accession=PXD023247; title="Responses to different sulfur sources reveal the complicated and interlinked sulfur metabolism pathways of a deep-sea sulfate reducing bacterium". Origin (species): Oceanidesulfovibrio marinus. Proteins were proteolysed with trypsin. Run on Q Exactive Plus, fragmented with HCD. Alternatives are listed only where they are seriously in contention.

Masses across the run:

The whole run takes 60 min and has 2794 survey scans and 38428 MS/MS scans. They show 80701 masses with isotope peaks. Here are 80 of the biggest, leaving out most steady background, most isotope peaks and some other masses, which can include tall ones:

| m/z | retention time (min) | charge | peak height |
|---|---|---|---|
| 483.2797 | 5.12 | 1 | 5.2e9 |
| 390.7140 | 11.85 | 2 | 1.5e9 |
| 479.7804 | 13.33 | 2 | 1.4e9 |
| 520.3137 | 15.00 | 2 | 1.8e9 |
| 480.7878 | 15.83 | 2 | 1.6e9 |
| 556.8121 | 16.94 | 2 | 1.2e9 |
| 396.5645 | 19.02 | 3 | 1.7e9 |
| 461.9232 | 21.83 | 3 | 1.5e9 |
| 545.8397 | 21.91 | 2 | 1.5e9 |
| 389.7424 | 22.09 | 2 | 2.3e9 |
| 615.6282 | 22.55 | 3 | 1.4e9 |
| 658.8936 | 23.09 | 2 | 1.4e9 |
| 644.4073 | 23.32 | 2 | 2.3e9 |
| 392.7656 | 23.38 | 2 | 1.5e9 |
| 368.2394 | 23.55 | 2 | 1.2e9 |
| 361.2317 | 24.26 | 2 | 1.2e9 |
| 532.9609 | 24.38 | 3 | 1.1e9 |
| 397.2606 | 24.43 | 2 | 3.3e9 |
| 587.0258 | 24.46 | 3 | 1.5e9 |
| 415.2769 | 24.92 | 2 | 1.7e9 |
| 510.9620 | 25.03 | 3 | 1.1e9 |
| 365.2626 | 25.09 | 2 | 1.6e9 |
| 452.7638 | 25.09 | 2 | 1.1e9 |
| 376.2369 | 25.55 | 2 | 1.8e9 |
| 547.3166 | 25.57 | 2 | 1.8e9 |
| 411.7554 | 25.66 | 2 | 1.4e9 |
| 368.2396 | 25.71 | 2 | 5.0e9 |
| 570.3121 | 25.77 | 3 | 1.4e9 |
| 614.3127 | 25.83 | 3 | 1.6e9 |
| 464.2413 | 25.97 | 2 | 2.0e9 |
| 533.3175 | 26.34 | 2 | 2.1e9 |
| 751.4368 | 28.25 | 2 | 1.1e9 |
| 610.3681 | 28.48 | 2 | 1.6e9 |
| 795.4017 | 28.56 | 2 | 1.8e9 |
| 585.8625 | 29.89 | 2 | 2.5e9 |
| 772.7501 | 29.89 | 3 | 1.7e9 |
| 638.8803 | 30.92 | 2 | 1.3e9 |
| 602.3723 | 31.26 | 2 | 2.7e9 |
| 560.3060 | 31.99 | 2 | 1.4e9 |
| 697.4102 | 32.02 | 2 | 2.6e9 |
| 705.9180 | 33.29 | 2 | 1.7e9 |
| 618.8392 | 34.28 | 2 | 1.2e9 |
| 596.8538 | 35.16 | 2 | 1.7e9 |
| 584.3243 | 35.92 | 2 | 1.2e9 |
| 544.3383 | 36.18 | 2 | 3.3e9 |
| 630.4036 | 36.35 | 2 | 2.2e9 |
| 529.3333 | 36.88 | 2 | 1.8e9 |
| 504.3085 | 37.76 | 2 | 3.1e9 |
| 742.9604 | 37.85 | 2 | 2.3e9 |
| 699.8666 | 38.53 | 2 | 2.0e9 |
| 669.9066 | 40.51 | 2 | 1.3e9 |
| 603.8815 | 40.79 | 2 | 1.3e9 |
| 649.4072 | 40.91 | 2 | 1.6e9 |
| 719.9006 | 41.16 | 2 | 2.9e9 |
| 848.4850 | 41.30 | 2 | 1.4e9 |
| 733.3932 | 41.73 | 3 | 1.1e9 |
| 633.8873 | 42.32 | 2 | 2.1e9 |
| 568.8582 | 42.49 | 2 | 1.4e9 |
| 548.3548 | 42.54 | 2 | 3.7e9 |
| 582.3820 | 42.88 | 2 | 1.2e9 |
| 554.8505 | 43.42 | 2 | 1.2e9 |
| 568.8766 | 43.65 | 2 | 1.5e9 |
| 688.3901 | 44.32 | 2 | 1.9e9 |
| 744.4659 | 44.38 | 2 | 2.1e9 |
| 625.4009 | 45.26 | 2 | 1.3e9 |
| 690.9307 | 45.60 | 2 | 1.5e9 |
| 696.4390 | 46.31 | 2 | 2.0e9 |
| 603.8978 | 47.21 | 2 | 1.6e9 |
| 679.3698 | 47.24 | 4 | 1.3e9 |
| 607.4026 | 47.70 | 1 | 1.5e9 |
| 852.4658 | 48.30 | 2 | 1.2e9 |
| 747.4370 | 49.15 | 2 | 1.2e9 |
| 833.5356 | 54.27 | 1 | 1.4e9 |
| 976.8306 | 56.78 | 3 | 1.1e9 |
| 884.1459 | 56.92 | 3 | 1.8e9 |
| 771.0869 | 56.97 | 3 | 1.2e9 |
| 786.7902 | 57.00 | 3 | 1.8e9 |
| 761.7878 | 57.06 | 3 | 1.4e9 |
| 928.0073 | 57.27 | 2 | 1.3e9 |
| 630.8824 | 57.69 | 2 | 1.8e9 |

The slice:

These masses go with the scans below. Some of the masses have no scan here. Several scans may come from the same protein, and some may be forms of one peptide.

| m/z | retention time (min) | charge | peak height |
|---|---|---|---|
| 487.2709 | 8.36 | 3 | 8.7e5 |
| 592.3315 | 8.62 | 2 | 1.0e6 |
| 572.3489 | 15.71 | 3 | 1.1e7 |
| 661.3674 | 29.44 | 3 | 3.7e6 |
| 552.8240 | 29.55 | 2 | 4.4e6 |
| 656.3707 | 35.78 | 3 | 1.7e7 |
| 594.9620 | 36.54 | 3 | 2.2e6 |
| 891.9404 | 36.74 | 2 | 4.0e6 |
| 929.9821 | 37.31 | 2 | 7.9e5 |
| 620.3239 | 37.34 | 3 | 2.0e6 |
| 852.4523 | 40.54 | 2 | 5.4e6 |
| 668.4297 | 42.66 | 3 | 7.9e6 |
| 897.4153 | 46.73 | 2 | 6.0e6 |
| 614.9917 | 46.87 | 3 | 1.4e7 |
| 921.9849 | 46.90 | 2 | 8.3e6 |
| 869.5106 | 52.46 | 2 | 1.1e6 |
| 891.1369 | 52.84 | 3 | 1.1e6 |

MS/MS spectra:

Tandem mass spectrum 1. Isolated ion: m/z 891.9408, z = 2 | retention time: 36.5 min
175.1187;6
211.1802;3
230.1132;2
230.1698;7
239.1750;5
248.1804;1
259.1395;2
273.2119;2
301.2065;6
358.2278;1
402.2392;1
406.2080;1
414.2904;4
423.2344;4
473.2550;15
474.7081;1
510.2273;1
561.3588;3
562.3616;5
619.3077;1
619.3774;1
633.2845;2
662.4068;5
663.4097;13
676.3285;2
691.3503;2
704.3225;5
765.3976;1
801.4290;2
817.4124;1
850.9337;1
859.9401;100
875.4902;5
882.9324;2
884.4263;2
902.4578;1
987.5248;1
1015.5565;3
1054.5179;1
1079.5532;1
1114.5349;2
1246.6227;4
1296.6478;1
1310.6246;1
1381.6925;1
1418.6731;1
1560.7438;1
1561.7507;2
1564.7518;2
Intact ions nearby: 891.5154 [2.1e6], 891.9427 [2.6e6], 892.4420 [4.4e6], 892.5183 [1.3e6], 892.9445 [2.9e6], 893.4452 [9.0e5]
Labelled peaks: 175.1187: y1 +R, 423.2344: y3 +FT, 1079.5532: y9, 1310.6246: y11 +C[Carbamidomethyl]A, 301.2065: b1 +[TMT6plex]-A, 358.2278: b2 +G, 473.2550: b3 +D, 633.2845: b4 +C[Carbamidomethyl], 704.3225: b5 +A, 259.1395: y2-NH3, 406.2080: y3-NH3, 1015.5565: y9-CH4SO, 1246.6227: y11-CH4SO, 1418.6731: y13-CH4SO, 1054.5179: b9-CH4SO, 1296.6478: b11-CH4SO, 273.2119: a1, 676.3285: a5, 859.9401: parent-CH4SO++, 882.9324: parent-H2O++, 230.1698: whole tag
Best hit: [TMT6plex]-AGDC[Carbamidomethyl]APM[Oxidation]AVIEFTR
Confidence: 0.99
Protein: Large ribosomal subunit protein bL17 (rplQ, A0ABX6NBQ7)

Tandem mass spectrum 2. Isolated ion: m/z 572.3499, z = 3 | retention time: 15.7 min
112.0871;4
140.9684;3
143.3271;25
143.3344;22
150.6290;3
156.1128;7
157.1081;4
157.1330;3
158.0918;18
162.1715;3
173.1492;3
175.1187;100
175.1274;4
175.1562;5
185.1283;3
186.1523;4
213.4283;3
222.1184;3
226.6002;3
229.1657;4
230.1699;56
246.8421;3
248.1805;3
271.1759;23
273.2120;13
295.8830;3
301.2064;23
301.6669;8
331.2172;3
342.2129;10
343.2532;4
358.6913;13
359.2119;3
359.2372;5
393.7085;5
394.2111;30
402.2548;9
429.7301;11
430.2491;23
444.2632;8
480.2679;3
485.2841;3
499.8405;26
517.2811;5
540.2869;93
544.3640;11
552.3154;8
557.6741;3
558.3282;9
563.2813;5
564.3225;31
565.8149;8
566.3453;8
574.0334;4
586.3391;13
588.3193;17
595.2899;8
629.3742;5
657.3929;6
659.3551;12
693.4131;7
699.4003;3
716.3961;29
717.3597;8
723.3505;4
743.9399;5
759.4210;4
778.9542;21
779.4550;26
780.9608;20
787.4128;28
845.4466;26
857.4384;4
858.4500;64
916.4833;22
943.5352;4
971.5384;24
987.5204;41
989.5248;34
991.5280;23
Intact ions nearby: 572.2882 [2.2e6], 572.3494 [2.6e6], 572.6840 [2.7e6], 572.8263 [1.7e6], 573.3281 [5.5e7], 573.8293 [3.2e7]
Labelled peaks: 544.3640: y3 +PAK[TMT6plex], 499.8405: y5++ +PK[TMT6plex], 657.3929: y8++ +GEE, 331.2172: b1 +[TMT6plex]-T, 402.2548: b2 +A, 588.3193: b4 +GE, 717.3597: b5 +E, 586.3391: b7++ +PK[TMT6plex], 566.3453: parent-H2O+++, 230.1699: whole tag
Best hit: [TMT6plex]-TAGEEPK[TMT6plex]PAK[TMT6plex]
Confidence: 0.45
Lower-ranked matches: none of these [0.55]
Protein: Large ribosomal subunit protein bL17 (rplQ, A0ABX6NBQ7), if the peptide is right
Further peaks fit a co-eluting peptide: [TMT6plex]-AESAAGAALR (2+), giving 175.1187: y1, 359.2372: y3, 430.2491: b2, 517.2811: b3, 629.3742: y7, 659.3551: b5, 787.4128: b7, 845.4466: y9, 858.4500: b8, 971.5384: b9

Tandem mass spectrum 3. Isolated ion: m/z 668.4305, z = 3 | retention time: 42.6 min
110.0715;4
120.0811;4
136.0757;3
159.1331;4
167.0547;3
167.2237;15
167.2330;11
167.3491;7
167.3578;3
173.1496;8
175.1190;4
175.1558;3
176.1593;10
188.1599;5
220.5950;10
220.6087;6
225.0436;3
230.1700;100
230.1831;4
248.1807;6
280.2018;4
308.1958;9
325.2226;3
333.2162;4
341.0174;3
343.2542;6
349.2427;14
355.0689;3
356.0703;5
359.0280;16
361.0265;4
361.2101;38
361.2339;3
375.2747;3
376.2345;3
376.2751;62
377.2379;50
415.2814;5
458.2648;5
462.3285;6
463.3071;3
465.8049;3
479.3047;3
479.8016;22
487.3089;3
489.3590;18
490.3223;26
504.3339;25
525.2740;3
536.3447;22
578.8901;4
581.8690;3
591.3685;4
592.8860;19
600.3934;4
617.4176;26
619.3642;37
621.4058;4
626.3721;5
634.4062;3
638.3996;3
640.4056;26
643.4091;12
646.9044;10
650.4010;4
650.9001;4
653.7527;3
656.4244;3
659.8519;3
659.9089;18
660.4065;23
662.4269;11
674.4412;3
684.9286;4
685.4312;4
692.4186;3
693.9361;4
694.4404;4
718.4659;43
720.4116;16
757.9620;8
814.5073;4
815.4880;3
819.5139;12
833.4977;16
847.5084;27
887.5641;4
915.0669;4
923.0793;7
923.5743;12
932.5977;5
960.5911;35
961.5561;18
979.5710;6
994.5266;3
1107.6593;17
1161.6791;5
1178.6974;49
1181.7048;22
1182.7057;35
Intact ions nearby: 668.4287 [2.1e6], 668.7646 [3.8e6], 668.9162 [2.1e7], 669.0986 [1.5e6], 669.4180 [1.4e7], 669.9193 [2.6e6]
Labelled peaks: 376.2751: y1 +K[TMT6plex], 489.3590: y2 +L, 617.4176: y3 +Q, 718.4659: y4 +T, 819.5139: y5 +T, 932.5977: y6 +L, 343.2542: b1 +[TMT6plex]-L, 415.2814: b3++ +K[TMT6plex]E, 479.8016: b4++ +E, 536.3447: b5++ +L, 592.8860: b6++ +L, 643.4091: b7++ +T, 693.9361: b8++ +T, 757.9620: b9++ +Q, 814.5073: b10++ +L, 600.3934: y3-NH3, 634.4062: b7-H2O++, 684.9286: b8-H2O++, 662.4269: parent-H2O+++, 230.1700: whole tag, 685.4312: b8-H2O++ isotope, 694.4404: b8++ isotope
Best hit: [TMT6plex]-LK[TMT6plex]EELLTTQLK[TMT6plex]
Confidence: 0.99
Protein: histidine kinase (E8L03_04990, A0ABX6NEU9)
Further peaks fit a co-eluting peptide: [TMT6plex]-FLETLQK[TMT6plex] (2+), giving 490.3223: b2, 504.3339: y2, 619.3642: b3, 720.4116: b4, 833.4977: b5, 847.5084: y5, 960.5911: y6, 961.5561: b6

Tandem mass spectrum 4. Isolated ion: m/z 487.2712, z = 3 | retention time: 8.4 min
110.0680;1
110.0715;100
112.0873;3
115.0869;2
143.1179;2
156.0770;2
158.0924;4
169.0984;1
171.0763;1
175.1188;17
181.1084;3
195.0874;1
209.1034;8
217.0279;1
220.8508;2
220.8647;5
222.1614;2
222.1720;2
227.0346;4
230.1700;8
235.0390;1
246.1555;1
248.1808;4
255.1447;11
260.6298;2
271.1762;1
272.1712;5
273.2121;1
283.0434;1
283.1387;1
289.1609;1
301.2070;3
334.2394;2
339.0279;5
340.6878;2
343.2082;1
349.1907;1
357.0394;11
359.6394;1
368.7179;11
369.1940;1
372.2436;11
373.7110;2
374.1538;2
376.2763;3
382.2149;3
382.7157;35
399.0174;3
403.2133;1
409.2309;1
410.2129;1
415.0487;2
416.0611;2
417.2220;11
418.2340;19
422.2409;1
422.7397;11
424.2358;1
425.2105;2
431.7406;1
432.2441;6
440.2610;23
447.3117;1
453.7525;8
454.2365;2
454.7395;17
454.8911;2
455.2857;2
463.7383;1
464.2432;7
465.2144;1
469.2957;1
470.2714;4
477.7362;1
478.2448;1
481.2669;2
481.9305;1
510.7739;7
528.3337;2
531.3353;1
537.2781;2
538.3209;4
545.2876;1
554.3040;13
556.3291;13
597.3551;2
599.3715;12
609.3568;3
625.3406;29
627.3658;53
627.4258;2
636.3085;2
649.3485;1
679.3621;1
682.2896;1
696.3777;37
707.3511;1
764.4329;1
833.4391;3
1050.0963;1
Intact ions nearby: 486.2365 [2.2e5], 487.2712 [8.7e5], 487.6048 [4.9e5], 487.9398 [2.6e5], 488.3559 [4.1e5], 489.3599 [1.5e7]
Labelled peaks: 175.1188: y1 +R, 272.1712: y2 +P, 343.2082: y3 +A, 440.2610: y4 +P, 554.3040: y5 +N, 625.3406: y6 +A, 696.3777: y7 +A, 833.4391: y8 +H, 417.2220: y8++, 301.2070: b1 +[TMT6plex]-A, 372.2436: b2 +A, 469.2957: b3 +P, 556.3291: b4 +S, 627.3658: b5 +A, 382.7157: b6++ +H, 418.2340: b7++ +A, 453.7525: b8++ +A, 510.7739: b9++ +N, 158.0924: y1-NH3, 255.1447: y2-NH3, 537.2781: y5-NH3, 538.3209: b4-H2O, 609.3568: b5-H2O, 373.7110: b6-H2O++, 409.2309: b7-H2O++, 273.2121: a1, 528.3337: a4, 599.3715: a5, 481.2669: parent-H2O+++, 169.0984: int. AP, 181.1084: int. AH-CO, 209.1034: int. AH, 283.1387: int. ANP, 110.0715: imm(H), 112.0873: imm(R-NH3), 230.1700: whole tag
Best hit: [TMT6plex]-AAPSAHAANPAPR
Confidence: 0.99
Protein: Tetratricopeptide repeat-containing protein (E8L03_17825, A0ABX6NLT9)

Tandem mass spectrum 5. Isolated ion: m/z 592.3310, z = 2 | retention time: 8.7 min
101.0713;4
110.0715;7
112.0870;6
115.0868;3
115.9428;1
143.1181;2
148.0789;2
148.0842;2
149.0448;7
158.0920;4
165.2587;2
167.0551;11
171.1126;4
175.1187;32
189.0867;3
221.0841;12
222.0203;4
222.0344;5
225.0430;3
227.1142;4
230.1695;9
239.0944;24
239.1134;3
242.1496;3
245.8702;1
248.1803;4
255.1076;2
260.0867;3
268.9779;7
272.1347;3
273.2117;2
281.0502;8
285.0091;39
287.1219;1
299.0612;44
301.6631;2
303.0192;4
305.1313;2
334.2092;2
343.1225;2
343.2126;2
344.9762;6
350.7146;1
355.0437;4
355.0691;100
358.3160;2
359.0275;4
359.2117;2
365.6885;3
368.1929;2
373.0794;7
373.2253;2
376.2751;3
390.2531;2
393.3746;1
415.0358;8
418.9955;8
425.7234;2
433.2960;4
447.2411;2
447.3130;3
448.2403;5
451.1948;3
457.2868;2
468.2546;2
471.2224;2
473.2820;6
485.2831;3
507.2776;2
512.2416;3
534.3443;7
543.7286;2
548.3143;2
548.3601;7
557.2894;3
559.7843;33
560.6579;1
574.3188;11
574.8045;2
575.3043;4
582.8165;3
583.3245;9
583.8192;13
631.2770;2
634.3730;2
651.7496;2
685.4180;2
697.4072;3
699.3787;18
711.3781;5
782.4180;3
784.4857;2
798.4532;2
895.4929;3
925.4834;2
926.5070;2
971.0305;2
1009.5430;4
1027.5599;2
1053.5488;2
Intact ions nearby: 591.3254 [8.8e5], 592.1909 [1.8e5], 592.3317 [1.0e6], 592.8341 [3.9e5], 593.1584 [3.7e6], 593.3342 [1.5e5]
Labelled peaks: 175.1187: y1 +R, 473.2820: y4 +ALN, 301.6631: y5++ +E, 699.3787: y6 +P, 507.2776: y9++ +ASR, 171.1126: b2 +LG, 242.1496: b3 +A, 485.2831: b5 +SR, 711.3781: b7 +PE, 782.4180: b8 +A, 895.4929: b9 +L, 1009.5430: b10 +N, 158.0920: y1-NH3, 272.1347: y2-NH3, 925.4834: y8-NH3, 1053.5488: y10-NH3, 468.2546: b5-NH3, 143.1181: a2, 457.2868: a5, 583.3245: parent-H2O++, 583.8192: parent-NH3++, 112.0870: imm(R-NH3)
Best hit: LGASRPEALNR
Confidence: 0.99
Protein: Tetratricopeptide repeat-containing protein (E8L03_17825, A0ABX6NLT9)

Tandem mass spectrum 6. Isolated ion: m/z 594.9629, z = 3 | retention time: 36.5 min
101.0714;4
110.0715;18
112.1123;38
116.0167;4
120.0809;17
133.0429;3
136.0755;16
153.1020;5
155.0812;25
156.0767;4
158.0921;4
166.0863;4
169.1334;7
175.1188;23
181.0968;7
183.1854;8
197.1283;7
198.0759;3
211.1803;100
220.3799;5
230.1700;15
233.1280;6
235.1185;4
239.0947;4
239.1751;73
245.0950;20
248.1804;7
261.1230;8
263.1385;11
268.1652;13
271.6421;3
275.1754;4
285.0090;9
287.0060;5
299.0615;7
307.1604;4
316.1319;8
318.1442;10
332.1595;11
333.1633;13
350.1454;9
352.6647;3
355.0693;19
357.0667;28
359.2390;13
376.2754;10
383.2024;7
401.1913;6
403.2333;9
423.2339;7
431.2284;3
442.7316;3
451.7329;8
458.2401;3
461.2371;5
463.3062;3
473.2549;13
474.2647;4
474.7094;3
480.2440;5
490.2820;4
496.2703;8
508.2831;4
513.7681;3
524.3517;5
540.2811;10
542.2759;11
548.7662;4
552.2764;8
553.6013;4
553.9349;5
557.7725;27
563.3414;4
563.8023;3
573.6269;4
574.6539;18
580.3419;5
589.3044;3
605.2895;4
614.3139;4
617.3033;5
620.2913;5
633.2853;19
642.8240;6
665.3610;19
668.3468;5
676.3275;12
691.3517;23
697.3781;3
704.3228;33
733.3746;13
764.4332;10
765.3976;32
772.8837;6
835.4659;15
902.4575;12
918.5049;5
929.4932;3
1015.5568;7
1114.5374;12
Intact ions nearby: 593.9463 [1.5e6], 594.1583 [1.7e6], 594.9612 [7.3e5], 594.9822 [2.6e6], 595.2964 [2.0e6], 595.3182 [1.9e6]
The same neutral mass as scan 1, in a different charge state and at about the same time. Recurring here: that scan's b3, b4, b5, y1 and y3.
Labelled peaks: 175.1188: y1 +R, 423.2339: y3 +FT, 552.2764: y4 +E, 665.3610: y5 +I, 764.4332: y6 +V, 835.4659: y7 +A, 540.2811: y9++ +PM[Oxidation], 473.2549: b3 +[TMT6plex]-AGD, 633.2853: b4 +C[Carbamidomethyl], 704.3228: b5 +A, 158.0921: y1-NH3, 918.5049: y8-CH4SO, 1015.5568: y9-CH4SO, 508.2831: y9-CH4SO++, 605.2895: a4, 676.3275: a5, 573.6269: parent-CH4SO+++, 120.0809: imm(F), 133.0429: imm(C(cam)), 230.1700: whole tag
Best hit: [TMT6plex]-AGDC[Carbamidomethyl]APM[Oxidation]AVIEFTR
Confidence: 0.99
Protein: Large ribosomal subunit protein bL17 (rplQ, A0ABX6NBQ7)

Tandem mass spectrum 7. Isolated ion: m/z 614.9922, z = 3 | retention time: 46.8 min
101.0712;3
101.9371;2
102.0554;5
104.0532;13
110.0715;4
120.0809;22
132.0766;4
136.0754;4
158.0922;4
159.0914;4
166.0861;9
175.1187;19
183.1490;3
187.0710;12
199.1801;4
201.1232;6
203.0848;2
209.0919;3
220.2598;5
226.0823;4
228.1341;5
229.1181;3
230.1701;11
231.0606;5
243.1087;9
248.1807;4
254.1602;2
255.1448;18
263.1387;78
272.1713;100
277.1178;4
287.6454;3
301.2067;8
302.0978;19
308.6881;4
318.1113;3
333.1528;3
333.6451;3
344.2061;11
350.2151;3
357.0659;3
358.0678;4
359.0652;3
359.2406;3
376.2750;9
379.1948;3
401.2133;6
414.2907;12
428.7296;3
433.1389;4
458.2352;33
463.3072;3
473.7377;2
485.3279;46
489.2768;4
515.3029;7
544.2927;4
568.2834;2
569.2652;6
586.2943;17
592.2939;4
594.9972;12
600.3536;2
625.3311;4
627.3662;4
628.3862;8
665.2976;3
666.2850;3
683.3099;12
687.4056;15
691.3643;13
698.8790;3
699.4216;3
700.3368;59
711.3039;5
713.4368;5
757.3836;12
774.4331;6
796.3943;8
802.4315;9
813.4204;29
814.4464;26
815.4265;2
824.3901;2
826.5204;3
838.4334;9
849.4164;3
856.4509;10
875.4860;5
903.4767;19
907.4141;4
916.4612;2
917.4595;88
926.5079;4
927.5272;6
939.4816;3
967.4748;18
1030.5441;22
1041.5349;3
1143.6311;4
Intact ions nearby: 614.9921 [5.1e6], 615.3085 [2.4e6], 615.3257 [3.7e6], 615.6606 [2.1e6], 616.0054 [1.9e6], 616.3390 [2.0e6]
Labelled peaks: 175.1187: y1 +R, 272.1713: y2 +P, 401.2133: y3 +E, 458.2352: y4 +G, 586.2943: y5 +Q, 700.3368: y6 +N, 813.4204: y7 +L, 926.5079: y8 +L, 1041.5349: y9 +D, 301.2067: b1 +[TMT6plex]-A, 414.2907: b2 +L, 485.3279: b3 +A, 687.4056: b5 +MA, 802.4315: b6 +D, 917.4595: b7 +D, 1030.5441: b8 +L, 1143.6311: b9 +L, 158.0922: y1-NH3, 254.1602: y2-H2O, 255.1448: y2-NH3, 568.2834: y5-H2O, 569.2652: y5-NH3, 683.3099: y6-NH3, 796.3943: y7-NH3, 774.4331: a6, 187.0710: int. AD, 201.1232: int. DL-CO, 203.0848: int. AM, 228.1341: int. LN, 229.1181: int. DL, 231.0606: int. DD, 243.1087: int. NQ, 302.0978: int. ADD, 318.1113: int. MAD, 433.1389: int. MADD, 101.0712: imm(Q), 102.0554: imm(E), 104.0532: imm(M), 230.1701: whole tag
Best hit: [TMT6plex]-ALAMADDLLNQGEPR
Confidence: 0.99
Protein: Tetratricopeptide repeat-containing protein (E8L03_17825, A0ABX6NLT9)

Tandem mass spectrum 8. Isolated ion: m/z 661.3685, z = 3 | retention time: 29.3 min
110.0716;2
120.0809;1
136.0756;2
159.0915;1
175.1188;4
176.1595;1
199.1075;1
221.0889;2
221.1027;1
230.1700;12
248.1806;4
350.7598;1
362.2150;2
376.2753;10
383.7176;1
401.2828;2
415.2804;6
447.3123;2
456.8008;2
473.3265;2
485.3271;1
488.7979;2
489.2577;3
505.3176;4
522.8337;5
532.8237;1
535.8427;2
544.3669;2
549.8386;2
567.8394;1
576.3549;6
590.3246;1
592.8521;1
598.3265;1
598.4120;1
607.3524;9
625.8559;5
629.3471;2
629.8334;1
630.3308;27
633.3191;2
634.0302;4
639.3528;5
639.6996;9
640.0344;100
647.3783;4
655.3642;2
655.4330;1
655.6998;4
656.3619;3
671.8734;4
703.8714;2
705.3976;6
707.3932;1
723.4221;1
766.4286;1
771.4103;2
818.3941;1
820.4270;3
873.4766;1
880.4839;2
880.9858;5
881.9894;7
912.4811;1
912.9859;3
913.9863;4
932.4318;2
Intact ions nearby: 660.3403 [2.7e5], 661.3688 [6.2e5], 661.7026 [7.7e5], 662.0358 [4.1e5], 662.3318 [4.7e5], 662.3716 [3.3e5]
Labelled peaks: 376.2753: y1 +K[TMT6plex], 505.3176: y2 +E, 576.3549: y3 +A, 705.3976: y4 +E, 820.4270: y5 +D, 350.7598: b2++ +[TMT6plex]-K[TMT6plex]L, 415.2804: b3++ +E, 488.7979: b4++ +M[Oxidation], 639.3528: b6++ +WD, 703.8714: b7++ +E, 640.0344: parent-CH4SO+++, 655.3642: parent-H2O+++, 159.0915: imm(W), 230.1700: whole tag, 655.6998: parent-H2O+++ isotope
Best hit: [TMT6plex]-K[TMT6plex]LEM[Oxidation]WDEAEK[TMT6plex]
Confidence: 0.99
Protein: Tetratricopeptide repeat-containing protein (E8L03_17825, A0ABX6NLT9)

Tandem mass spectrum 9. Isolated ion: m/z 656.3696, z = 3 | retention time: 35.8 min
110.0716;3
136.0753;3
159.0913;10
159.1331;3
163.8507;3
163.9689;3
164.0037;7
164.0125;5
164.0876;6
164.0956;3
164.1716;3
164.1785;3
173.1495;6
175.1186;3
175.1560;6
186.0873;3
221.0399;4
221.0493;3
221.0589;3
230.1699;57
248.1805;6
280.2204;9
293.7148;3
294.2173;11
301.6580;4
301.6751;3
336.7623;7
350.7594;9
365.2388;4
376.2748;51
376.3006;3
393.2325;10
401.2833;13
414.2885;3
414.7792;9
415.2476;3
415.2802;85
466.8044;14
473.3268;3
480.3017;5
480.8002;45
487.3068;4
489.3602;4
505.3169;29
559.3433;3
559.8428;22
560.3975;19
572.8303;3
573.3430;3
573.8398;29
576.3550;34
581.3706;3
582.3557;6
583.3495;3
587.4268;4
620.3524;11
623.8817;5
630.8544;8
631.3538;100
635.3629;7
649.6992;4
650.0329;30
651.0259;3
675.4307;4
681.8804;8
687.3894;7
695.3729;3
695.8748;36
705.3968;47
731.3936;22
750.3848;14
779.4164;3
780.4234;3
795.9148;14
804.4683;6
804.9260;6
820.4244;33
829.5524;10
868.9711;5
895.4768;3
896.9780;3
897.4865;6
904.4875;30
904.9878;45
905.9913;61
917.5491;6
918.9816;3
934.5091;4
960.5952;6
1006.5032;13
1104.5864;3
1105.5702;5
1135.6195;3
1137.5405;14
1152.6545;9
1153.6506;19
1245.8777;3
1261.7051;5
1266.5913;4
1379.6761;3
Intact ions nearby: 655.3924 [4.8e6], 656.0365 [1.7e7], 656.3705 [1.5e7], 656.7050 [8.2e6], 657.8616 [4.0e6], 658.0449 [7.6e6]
Labelled peaks: 376.2748: y1 +K[TMT6plex], 505.3169: y2 +E, 576.3550: y3 +A, 705.3968: y4 +E, 820.4244: y5 +D, 1006.5032: y6 +W, 1137.5405: y7 +M, 1266.5913: y8 +E, 1379.6761: y9 +L, 587.4268: b1 +[TMT6plex]-K[TMT6plex], 294.2173: b1++, 350.7594: b2++ +L, 829.5524: b3 +E, 415.2802: b3++, 960.5952: b4 +M, 480.8002: b4++, 573.8398: b5++ +W, 1261.7051: b6 +D, 631.3538: b6++, 695.8748: b7++ +E, 731.3936: b8++ +A, 795.9148: b9++ +E, 487.3068: y2-H2O, 687.3894: y4-H2O, 650.0329: parent-H2O+++, 159.0913: imm(W), 230.1699: whole tag
Best hit: [TMT6plex]-K[TMT6plex]LEMWDEAEK[TMT6plex] as its M+1 isotope
Confidence: 0.99
Protein: Tetratricopeptide repeat-containing protein (E8L03_17825, A0ABX6NLT9)

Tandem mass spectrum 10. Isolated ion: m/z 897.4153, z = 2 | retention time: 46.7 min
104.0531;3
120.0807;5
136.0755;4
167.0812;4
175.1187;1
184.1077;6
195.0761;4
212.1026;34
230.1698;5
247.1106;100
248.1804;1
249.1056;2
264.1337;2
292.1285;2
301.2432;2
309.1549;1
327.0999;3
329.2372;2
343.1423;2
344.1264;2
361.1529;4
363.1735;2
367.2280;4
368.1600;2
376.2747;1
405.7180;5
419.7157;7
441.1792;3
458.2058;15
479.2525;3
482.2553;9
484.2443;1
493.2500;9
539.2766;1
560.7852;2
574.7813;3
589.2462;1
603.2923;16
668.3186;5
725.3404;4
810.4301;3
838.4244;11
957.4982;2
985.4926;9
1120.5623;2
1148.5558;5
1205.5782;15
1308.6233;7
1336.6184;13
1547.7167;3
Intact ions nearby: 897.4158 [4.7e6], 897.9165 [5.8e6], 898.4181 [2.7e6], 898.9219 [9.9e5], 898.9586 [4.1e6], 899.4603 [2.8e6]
Labelled peaks: none
Best hit: no confident match

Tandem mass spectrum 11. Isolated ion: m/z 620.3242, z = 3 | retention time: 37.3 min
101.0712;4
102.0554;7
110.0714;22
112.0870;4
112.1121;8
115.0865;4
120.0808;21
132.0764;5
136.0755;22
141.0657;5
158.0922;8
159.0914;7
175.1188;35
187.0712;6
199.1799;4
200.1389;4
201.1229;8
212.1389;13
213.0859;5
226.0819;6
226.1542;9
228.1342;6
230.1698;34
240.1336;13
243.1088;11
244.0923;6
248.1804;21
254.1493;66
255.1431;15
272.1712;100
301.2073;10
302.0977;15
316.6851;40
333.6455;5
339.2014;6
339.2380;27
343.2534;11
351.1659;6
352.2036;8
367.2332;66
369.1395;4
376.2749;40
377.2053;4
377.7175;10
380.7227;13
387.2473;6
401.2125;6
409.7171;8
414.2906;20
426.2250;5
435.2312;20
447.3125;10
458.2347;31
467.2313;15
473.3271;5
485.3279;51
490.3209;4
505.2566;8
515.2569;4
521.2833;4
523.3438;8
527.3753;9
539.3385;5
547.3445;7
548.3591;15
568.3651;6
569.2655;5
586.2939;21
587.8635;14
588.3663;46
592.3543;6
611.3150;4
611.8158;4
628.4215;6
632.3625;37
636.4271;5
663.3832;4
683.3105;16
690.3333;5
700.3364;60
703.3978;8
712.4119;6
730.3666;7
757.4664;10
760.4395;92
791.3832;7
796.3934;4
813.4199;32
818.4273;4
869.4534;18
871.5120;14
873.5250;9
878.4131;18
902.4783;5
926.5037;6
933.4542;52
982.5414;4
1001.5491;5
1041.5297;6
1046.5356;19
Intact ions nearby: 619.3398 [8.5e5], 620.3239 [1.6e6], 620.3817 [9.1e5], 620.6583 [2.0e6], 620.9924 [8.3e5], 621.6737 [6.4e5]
Relative to scan 7, the neutral mass is about 16.00 Da heavier. Recurring here: that scan's y2, y3, y4, y5, y6, y7, y8 and y9. Shifted by that mass: that scan's b5 to 703.3978, b6 to 818.4273, b7 to 933.4542, b8 to 1046.5356.
Labelled peaks: 175.1188: y1 +R, 272.1712: y2 +P, 401.2125: y3 +E, 458.2347: y4 +G, 586.2939: y5 +Q, 700.3364: y6 +N, 813.4199: y7 +L, 926.5037: y8 +L, 1041.5297: y9 +D, 301.2073: b1 +[TMT6plex]-A, 414.2906: b2 +L, 485.3279: b3 +A, 632.3625: b4 +M[Oxidation], 703.3978: b5 +A, 818.4273: b6 +D, 933.4542: b7 +D, 1046.5356: b8 +L, 158.0922: y1-NH3, 255.1431: y2-NH3, 569.2655: y5-NH3, 683.3105: y6-NH3, 796.3934: y7-NH3, 568.3651: b4-CH4SO, 869.4534: b7-CH4SO, 982.5414: b8-CH4SO, 302.0977: int. ADD, 101.0712: imm(Q), 102.0554: imm(E), 112.0870: imm(R-NH3), 230.1698: whole tag
Best hit: [TMT6plex]-ALAM[Oxidation]ADDLLNQGEPR
Confidence: 0.99
Protein: Tetratricopeptide repeat-containing protein (E8L03_17825, A0ABX6NLT9)

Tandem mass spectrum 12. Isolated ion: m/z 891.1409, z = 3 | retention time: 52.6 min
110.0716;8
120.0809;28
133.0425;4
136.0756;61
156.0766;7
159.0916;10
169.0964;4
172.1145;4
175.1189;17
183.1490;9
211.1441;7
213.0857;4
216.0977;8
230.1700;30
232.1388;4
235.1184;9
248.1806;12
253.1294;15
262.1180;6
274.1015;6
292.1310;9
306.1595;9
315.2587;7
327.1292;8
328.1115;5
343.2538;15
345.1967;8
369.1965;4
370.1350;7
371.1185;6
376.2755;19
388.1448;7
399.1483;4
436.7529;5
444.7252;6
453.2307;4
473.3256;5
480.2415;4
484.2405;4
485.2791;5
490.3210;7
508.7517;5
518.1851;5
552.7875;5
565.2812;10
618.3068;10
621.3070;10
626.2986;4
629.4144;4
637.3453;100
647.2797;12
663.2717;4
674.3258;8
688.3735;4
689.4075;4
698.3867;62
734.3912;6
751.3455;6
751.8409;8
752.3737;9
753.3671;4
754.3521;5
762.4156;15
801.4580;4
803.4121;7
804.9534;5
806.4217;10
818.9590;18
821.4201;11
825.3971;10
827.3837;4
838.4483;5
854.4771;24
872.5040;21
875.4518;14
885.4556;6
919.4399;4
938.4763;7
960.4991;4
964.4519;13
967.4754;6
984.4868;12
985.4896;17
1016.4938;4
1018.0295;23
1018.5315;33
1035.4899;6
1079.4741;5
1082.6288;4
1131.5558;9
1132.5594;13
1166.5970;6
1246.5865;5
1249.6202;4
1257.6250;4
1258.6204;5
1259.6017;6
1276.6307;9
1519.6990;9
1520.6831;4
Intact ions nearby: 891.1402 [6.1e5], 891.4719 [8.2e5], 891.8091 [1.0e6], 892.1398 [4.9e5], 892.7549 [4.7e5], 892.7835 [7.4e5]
Labelled peaks: 175.1189: y1 +R, 232.1388: y2 +G, 369.1965: y3 +H, 626.2986: y6 +AGE, 754.3521: y7 +Q, 825.3971: y8 +A, 938.4763: y9 +L, 1166.5970: y11 +DL, 688.3735: b5, 801.4580: b6 +L, 872.5040: b7 +A, 1082.6288: b9 +PI, 1249.6202: y12-CH4SO, 854.4771: b7-H2O, 885.4556: parent-NH3+++, 110.0716: imm(H), 136.0756: imm(Y), 230.1700: whole tag
Best hit: [TMT6plex]-AAQSTLAPILYM[Oxidation]DLLAQAGEHGR
Confidence: 0.99
Protein: Tetratricopeptide repeat-containing protein (E8L03_17825, A0ABX6NLT9)

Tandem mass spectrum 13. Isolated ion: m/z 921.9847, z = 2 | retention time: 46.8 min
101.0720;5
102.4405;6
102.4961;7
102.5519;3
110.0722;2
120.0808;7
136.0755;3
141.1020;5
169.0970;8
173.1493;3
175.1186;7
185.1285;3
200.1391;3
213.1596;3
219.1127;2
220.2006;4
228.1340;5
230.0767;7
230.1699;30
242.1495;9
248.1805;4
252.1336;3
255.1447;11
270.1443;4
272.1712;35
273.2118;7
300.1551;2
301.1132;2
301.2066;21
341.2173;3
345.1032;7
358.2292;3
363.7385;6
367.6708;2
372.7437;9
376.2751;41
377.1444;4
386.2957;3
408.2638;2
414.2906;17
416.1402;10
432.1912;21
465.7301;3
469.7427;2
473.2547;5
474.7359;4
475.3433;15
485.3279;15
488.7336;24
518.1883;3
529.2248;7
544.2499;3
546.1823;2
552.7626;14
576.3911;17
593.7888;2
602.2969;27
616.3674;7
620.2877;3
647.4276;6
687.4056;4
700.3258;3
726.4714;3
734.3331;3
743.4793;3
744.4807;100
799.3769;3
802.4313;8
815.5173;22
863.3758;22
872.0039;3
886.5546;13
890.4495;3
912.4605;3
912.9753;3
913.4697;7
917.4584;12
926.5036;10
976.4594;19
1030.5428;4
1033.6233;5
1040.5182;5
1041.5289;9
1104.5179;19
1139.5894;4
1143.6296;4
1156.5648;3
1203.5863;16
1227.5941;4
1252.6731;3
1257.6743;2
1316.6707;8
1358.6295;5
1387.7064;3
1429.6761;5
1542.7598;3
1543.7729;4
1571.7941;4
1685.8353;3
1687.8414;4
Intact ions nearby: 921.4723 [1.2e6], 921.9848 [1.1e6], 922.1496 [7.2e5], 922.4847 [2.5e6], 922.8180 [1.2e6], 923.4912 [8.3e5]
The same neutral mass as scan 7, in a different charge state and at about the same time. Recurring here: scan 7's b6, b7, b8, b9, y1, y2, y8 and y9.
Labelled peaks: 175.1186: y1 +R, 272.1712: y2 +P, 926.5036: y8, 1041.5289: y9 +D, 1156.5648: y10 +D, 1227.5941: y11 +A, 1358.6295: y12 +M, 1429.6761: y13 +A, 1542.7598: y14 +L, 301.2066: b1 +[TMT6plex]-A, 414.2906: b2 +L, 485.3279: b3 +A, 616.3674: b4 +M, 687.4056: b5 +A, 802.4313: b6 +D, 917.4584: b7 +D, 1030.5428: b8 +L, 1143.6296: b9 +L, 1257.6743: b10 +N, 1571.7941: b13 +QGE, 255.1447: y2-NH3, 273.2118: a1, 386.2957: a2, 912.9753: parent-H2O++, 913.4697: parent-NH3++, 341.2173: int. LLN, 101.0720: imm(Q), 230.1699: whole tag, 1543.7729: y14 isotope
Best hit: [TMT6plex]-ALAMADDLLNQGEPR
Confidence: 0.99
Protein: Tetratricopeptide repeat-containing protein (E8L03_17825, A0ABX6NLT9)

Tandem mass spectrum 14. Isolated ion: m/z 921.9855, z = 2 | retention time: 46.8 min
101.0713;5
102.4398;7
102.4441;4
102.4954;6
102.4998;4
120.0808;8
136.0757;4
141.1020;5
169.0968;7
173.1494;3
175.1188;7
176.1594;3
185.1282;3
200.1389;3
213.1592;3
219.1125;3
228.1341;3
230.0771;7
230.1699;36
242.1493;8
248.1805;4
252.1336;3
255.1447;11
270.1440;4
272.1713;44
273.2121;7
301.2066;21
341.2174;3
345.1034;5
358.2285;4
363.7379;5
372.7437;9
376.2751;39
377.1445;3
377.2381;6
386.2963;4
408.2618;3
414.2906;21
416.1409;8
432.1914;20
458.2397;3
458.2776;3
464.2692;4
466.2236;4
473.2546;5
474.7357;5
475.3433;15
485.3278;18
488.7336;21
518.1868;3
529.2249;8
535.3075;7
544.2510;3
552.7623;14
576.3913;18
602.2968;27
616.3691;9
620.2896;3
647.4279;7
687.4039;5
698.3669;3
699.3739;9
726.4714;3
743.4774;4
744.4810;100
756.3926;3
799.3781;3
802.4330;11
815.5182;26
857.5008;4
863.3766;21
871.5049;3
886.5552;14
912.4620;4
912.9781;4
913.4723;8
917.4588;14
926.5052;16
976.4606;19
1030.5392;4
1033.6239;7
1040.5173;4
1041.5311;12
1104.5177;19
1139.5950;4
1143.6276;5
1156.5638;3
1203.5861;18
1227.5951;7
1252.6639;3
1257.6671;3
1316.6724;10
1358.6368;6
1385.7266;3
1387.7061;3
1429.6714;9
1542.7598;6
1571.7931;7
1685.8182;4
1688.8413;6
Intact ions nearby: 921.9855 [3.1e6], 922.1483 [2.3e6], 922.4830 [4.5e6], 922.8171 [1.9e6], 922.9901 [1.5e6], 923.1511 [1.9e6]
Same precursor as scan 13 and at about the same time. Shared peaks include scan 13's y2, y8, y9, y10, y11, y12, y13 and y14.
Labelled peaks: 175.1188: y1 +R, 272.1713: y2 +P, 458.2397: y4 +GE, 926.5052: y8, 1041.5311: y9 +D, 1156.5638: y10 +D, 1227.5951: y11 +A, 1358.6368: y12 +M, 1429.6714: y13 +A, 1542.7598: y14 +L, 301.2066: b1 +[TMT6plex]-A, 414.2906: b2 +L, 485.3278: b3 +A, 616.3691: b4 +M, 687.4039: b5 +A, 802.4330: b6 +D, 917.4588: b7 +D, 1030.5392: b8 +L, 1143.6276: b9 +L, 1257.6671: b10 +N, 1385.7266: b11 +Q, 1571.7931: b13 +GE, 255.1447: y2-NH3, 273.2121: a1, 386.2963: a2, 912.9781: parent-H2O++, 913.4723: parent-NH3++, 341.2174: int. LLN, 101.0713: imm(Q), 230.1699: whole tag
Best hit: [TMT6plex]-ALAMADDLLNQGEPR
Confidence: 0.99
Protein: Tetratricopeptide repeat-containing protein (E8L03_17825, A0ABX6NLT9)

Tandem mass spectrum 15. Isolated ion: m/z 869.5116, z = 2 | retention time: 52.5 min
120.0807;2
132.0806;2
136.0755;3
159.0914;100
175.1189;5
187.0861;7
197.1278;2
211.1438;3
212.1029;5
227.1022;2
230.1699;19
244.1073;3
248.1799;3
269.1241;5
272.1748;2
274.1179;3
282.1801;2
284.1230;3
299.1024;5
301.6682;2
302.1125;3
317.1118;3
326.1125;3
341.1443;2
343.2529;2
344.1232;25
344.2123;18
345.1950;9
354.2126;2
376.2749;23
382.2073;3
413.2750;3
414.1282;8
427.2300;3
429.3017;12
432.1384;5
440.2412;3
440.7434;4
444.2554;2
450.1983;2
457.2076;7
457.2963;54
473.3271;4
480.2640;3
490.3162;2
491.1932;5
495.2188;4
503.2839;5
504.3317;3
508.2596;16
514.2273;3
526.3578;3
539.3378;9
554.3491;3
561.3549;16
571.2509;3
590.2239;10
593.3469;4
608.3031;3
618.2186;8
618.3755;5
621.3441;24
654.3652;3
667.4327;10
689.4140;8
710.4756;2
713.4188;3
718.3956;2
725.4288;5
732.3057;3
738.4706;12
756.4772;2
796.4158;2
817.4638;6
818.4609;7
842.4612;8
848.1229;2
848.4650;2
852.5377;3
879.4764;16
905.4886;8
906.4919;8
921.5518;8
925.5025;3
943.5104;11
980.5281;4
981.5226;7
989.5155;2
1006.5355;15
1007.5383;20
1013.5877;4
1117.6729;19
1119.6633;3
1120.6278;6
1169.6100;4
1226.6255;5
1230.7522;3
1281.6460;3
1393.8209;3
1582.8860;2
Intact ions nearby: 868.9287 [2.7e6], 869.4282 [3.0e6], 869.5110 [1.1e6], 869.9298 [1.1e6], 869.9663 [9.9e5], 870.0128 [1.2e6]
Labelled peaks: 175.1189: y1 +R, 444.2554: y4 +PTA, 725.4288: y7 +PLA, 921.5518: y9 +PV, 1117.6729: y11 +PV, 1230.7522: y12 +L, 1393.8209: y13 +Y, 345.1950: b1 +[TMT6plex]-D, 508.2596: b2 +Y, 621.3441: b3 +L, 718.3956: b4 +P, 817.4638: b5 +V, 1013.5877: b7 +PV, 427.2300: y4-NH3, 354.2126: y7-H2O++, 480.2640: a2, 593.3469: a3, 136.0755: imm(Y), 230.1699: whole tag
Best hit: [TMT6plex]-DYLPVPVPLAPTAR
Confidence: 0.99
Protein: Tetratricopeptide repeat-containing protein (E8L03_17825, A0ABX6NLT9)

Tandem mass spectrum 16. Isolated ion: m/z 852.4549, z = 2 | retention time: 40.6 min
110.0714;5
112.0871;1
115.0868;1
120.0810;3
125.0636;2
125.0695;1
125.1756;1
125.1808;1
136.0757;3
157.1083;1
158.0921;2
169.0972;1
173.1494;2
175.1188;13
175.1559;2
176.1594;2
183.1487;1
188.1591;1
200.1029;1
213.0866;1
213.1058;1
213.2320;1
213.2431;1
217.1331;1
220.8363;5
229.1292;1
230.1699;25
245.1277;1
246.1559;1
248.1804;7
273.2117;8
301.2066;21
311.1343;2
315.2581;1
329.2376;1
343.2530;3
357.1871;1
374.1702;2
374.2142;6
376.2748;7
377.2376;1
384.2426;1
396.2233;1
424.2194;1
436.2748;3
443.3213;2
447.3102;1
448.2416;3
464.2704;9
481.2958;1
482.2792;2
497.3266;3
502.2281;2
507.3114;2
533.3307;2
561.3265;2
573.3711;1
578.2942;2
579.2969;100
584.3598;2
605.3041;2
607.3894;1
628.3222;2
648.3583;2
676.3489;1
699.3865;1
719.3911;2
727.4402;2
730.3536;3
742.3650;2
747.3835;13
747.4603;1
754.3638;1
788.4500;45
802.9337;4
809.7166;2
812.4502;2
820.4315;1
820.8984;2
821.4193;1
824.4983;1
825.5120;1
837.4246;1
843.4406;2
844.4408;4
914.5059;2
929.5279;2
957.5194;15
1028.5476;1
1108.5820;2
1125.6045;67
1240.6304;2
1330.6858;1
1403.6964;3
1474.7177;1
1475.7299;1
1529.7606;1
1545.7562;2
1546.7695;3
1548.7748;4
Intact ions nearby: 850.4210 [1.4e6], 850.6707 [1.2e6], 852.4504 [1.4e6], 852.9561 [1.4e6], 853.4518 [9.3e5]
Labelled peaks: 175.1188: y1 +R, 246.1559: y2 +A, 374.2142: y3 +Q, 1028.5476: y9, 1125.6045: y10 +P, 1240.6304: y11 +D, 1403.6964: y12 +Y, 301.2066: b1 +[TMT6plex]-A, 464.2704: b2 +Y, 579.2969: b3 +D, 676.3489: b4 +P, 747.3835: b5 +A, 844.4408: b6 +P, 957.5194: b7 +L, 1330.6858: b10 +PFE, 157.1083: y1-H2O, 158.0921: y1-NH3, 229.1292: y2-NH3, 357.1871: y3-NH3, 730.3536: y6-NH3, 1108.5820: y10-NH3, 273.2117: a1, 436.2748: a2, 648.3583: a4, 719.3911: a5, 929.5279: a7, 843.4406: parent-H2O++, 169.0972: int. PA, 200.1029: int. QA, 213.0866: int. DP, 217.1331: int. PF-CO, 245.1277: int. PF, 374.1702: int. PFE, 502.2281: int. PFEQ, 112.0871: imm(R-NH3), 120.0810: imm(F), 136.0757: imm(Y), 230.1699: whole tag
Best hit: [TMT6plex]-AYDPAPLPFEQAR
Confidence: 0.99
Protein: Tetratricopeptide repeat-containing protein (E8L03_17825, A0ABX6NLT9)

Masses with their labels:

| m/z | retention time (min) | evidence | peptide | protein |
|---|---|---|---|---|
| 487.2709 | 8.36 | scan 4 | [TMT6plex]-AAPSAHAANPAPR | Tetratricopeptide repeat-containing protein (A0ABX6NLT9) |
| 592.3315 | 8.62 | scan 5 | LGASRPEALNR | Tetratricopeptide repeat-containing protein (A0ABX6NLT9) |
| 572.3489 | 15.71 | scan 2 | [TMT6plex]-TAGEEPK[TMT6plex]PAK[TMT6plex] (only a guess) | rplQ, if the peptide is right |
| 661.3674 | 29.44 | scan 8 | [TMT6plex]-K[TMT6plex]LEM[Oxidation]WDEAEK[TMT6plex] | Tetratricopeptide repeat-containing protein (A0ABX6NLT9) |
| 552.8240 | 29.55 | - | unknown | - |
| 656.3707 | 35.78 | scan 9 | [TMT6plex]-K[TMT6plex]LEMWDEAEK[TMT6plex] as its M+1 isotope | Tetratricopeptide repeat-containing protein (A0ABX6NLT9) |
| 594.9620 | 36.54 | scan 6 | [TMT6plex]-AGDC[Carbamidomethyl]APM[Oxidation]AVIEFTR | rplQ |
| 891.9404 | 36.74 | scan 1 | [TMT6plex]-AGDC[Carbamidomethyl]APM[Oxidation]AVIEFTR | rplQ |
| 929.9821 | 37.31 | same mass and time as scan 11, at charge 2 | [TMT6plex]-ALAM[Oxidation]ADDLLNQGEPR | Tetratricopeptide repeat-containing protein (A0ABX6NLT9) |
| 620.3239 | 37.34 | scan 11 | [TMT6plex]-ALAM[Oxidation]ADDLLNQGEPR | Tetratricopeptide repeat-containing protein (A0ABX6NLT9) |
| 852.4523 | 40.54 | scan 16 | [TMT6plex]-AYDPAPLPFEQAR | Tetratricopeptide repeat-containing protein (A0ABX6NLT9) |
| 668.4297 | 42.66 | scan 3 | [TMT6plex]-LK[TMT6plex]EELLTTQLK[TMT6plex] | histidine kinase (A0ABX6NEU9) |
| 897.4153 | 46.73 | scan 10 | unknown | - |
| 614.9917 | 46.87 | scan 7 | [TMT6plex]-ALAMADDLLNQGEPR | Tetratricopeptide repeat-containing protein (A0ABX6NLT9) |
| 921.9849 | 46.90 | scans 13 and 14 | [TMT6plex]-ALAMADDLLNQGEPR | Tetratricopeptide repeat-containing protein (A0ABX6NLT9) |
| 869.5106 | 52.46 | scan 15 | [TMT6plex]-DYLPVPVPLAPTAR | Tetratricopeptide repeat-containing protein (A0ABX6NLT9) |
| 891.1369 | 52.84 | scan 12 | [TMT6plex]-AAQSTLAPILYM[Oxidation]DLLAQAGEHGR | Tetratricopeptide repeat-containing protein (A0ABX6NLT9) |

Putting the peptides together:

- Scans 4, 5, 7, 8, 9, 11, 12, 13, 14, 15 and 16: 7 peptides of Tetratricopeptide repeat-containing protein (E8L03_17825, A0ABX6NLT9). These scans cover residues 32-42, 94-106, 159-172, 325-339, 470-492, 809-818 and 1211-1223 of its 1228 residues.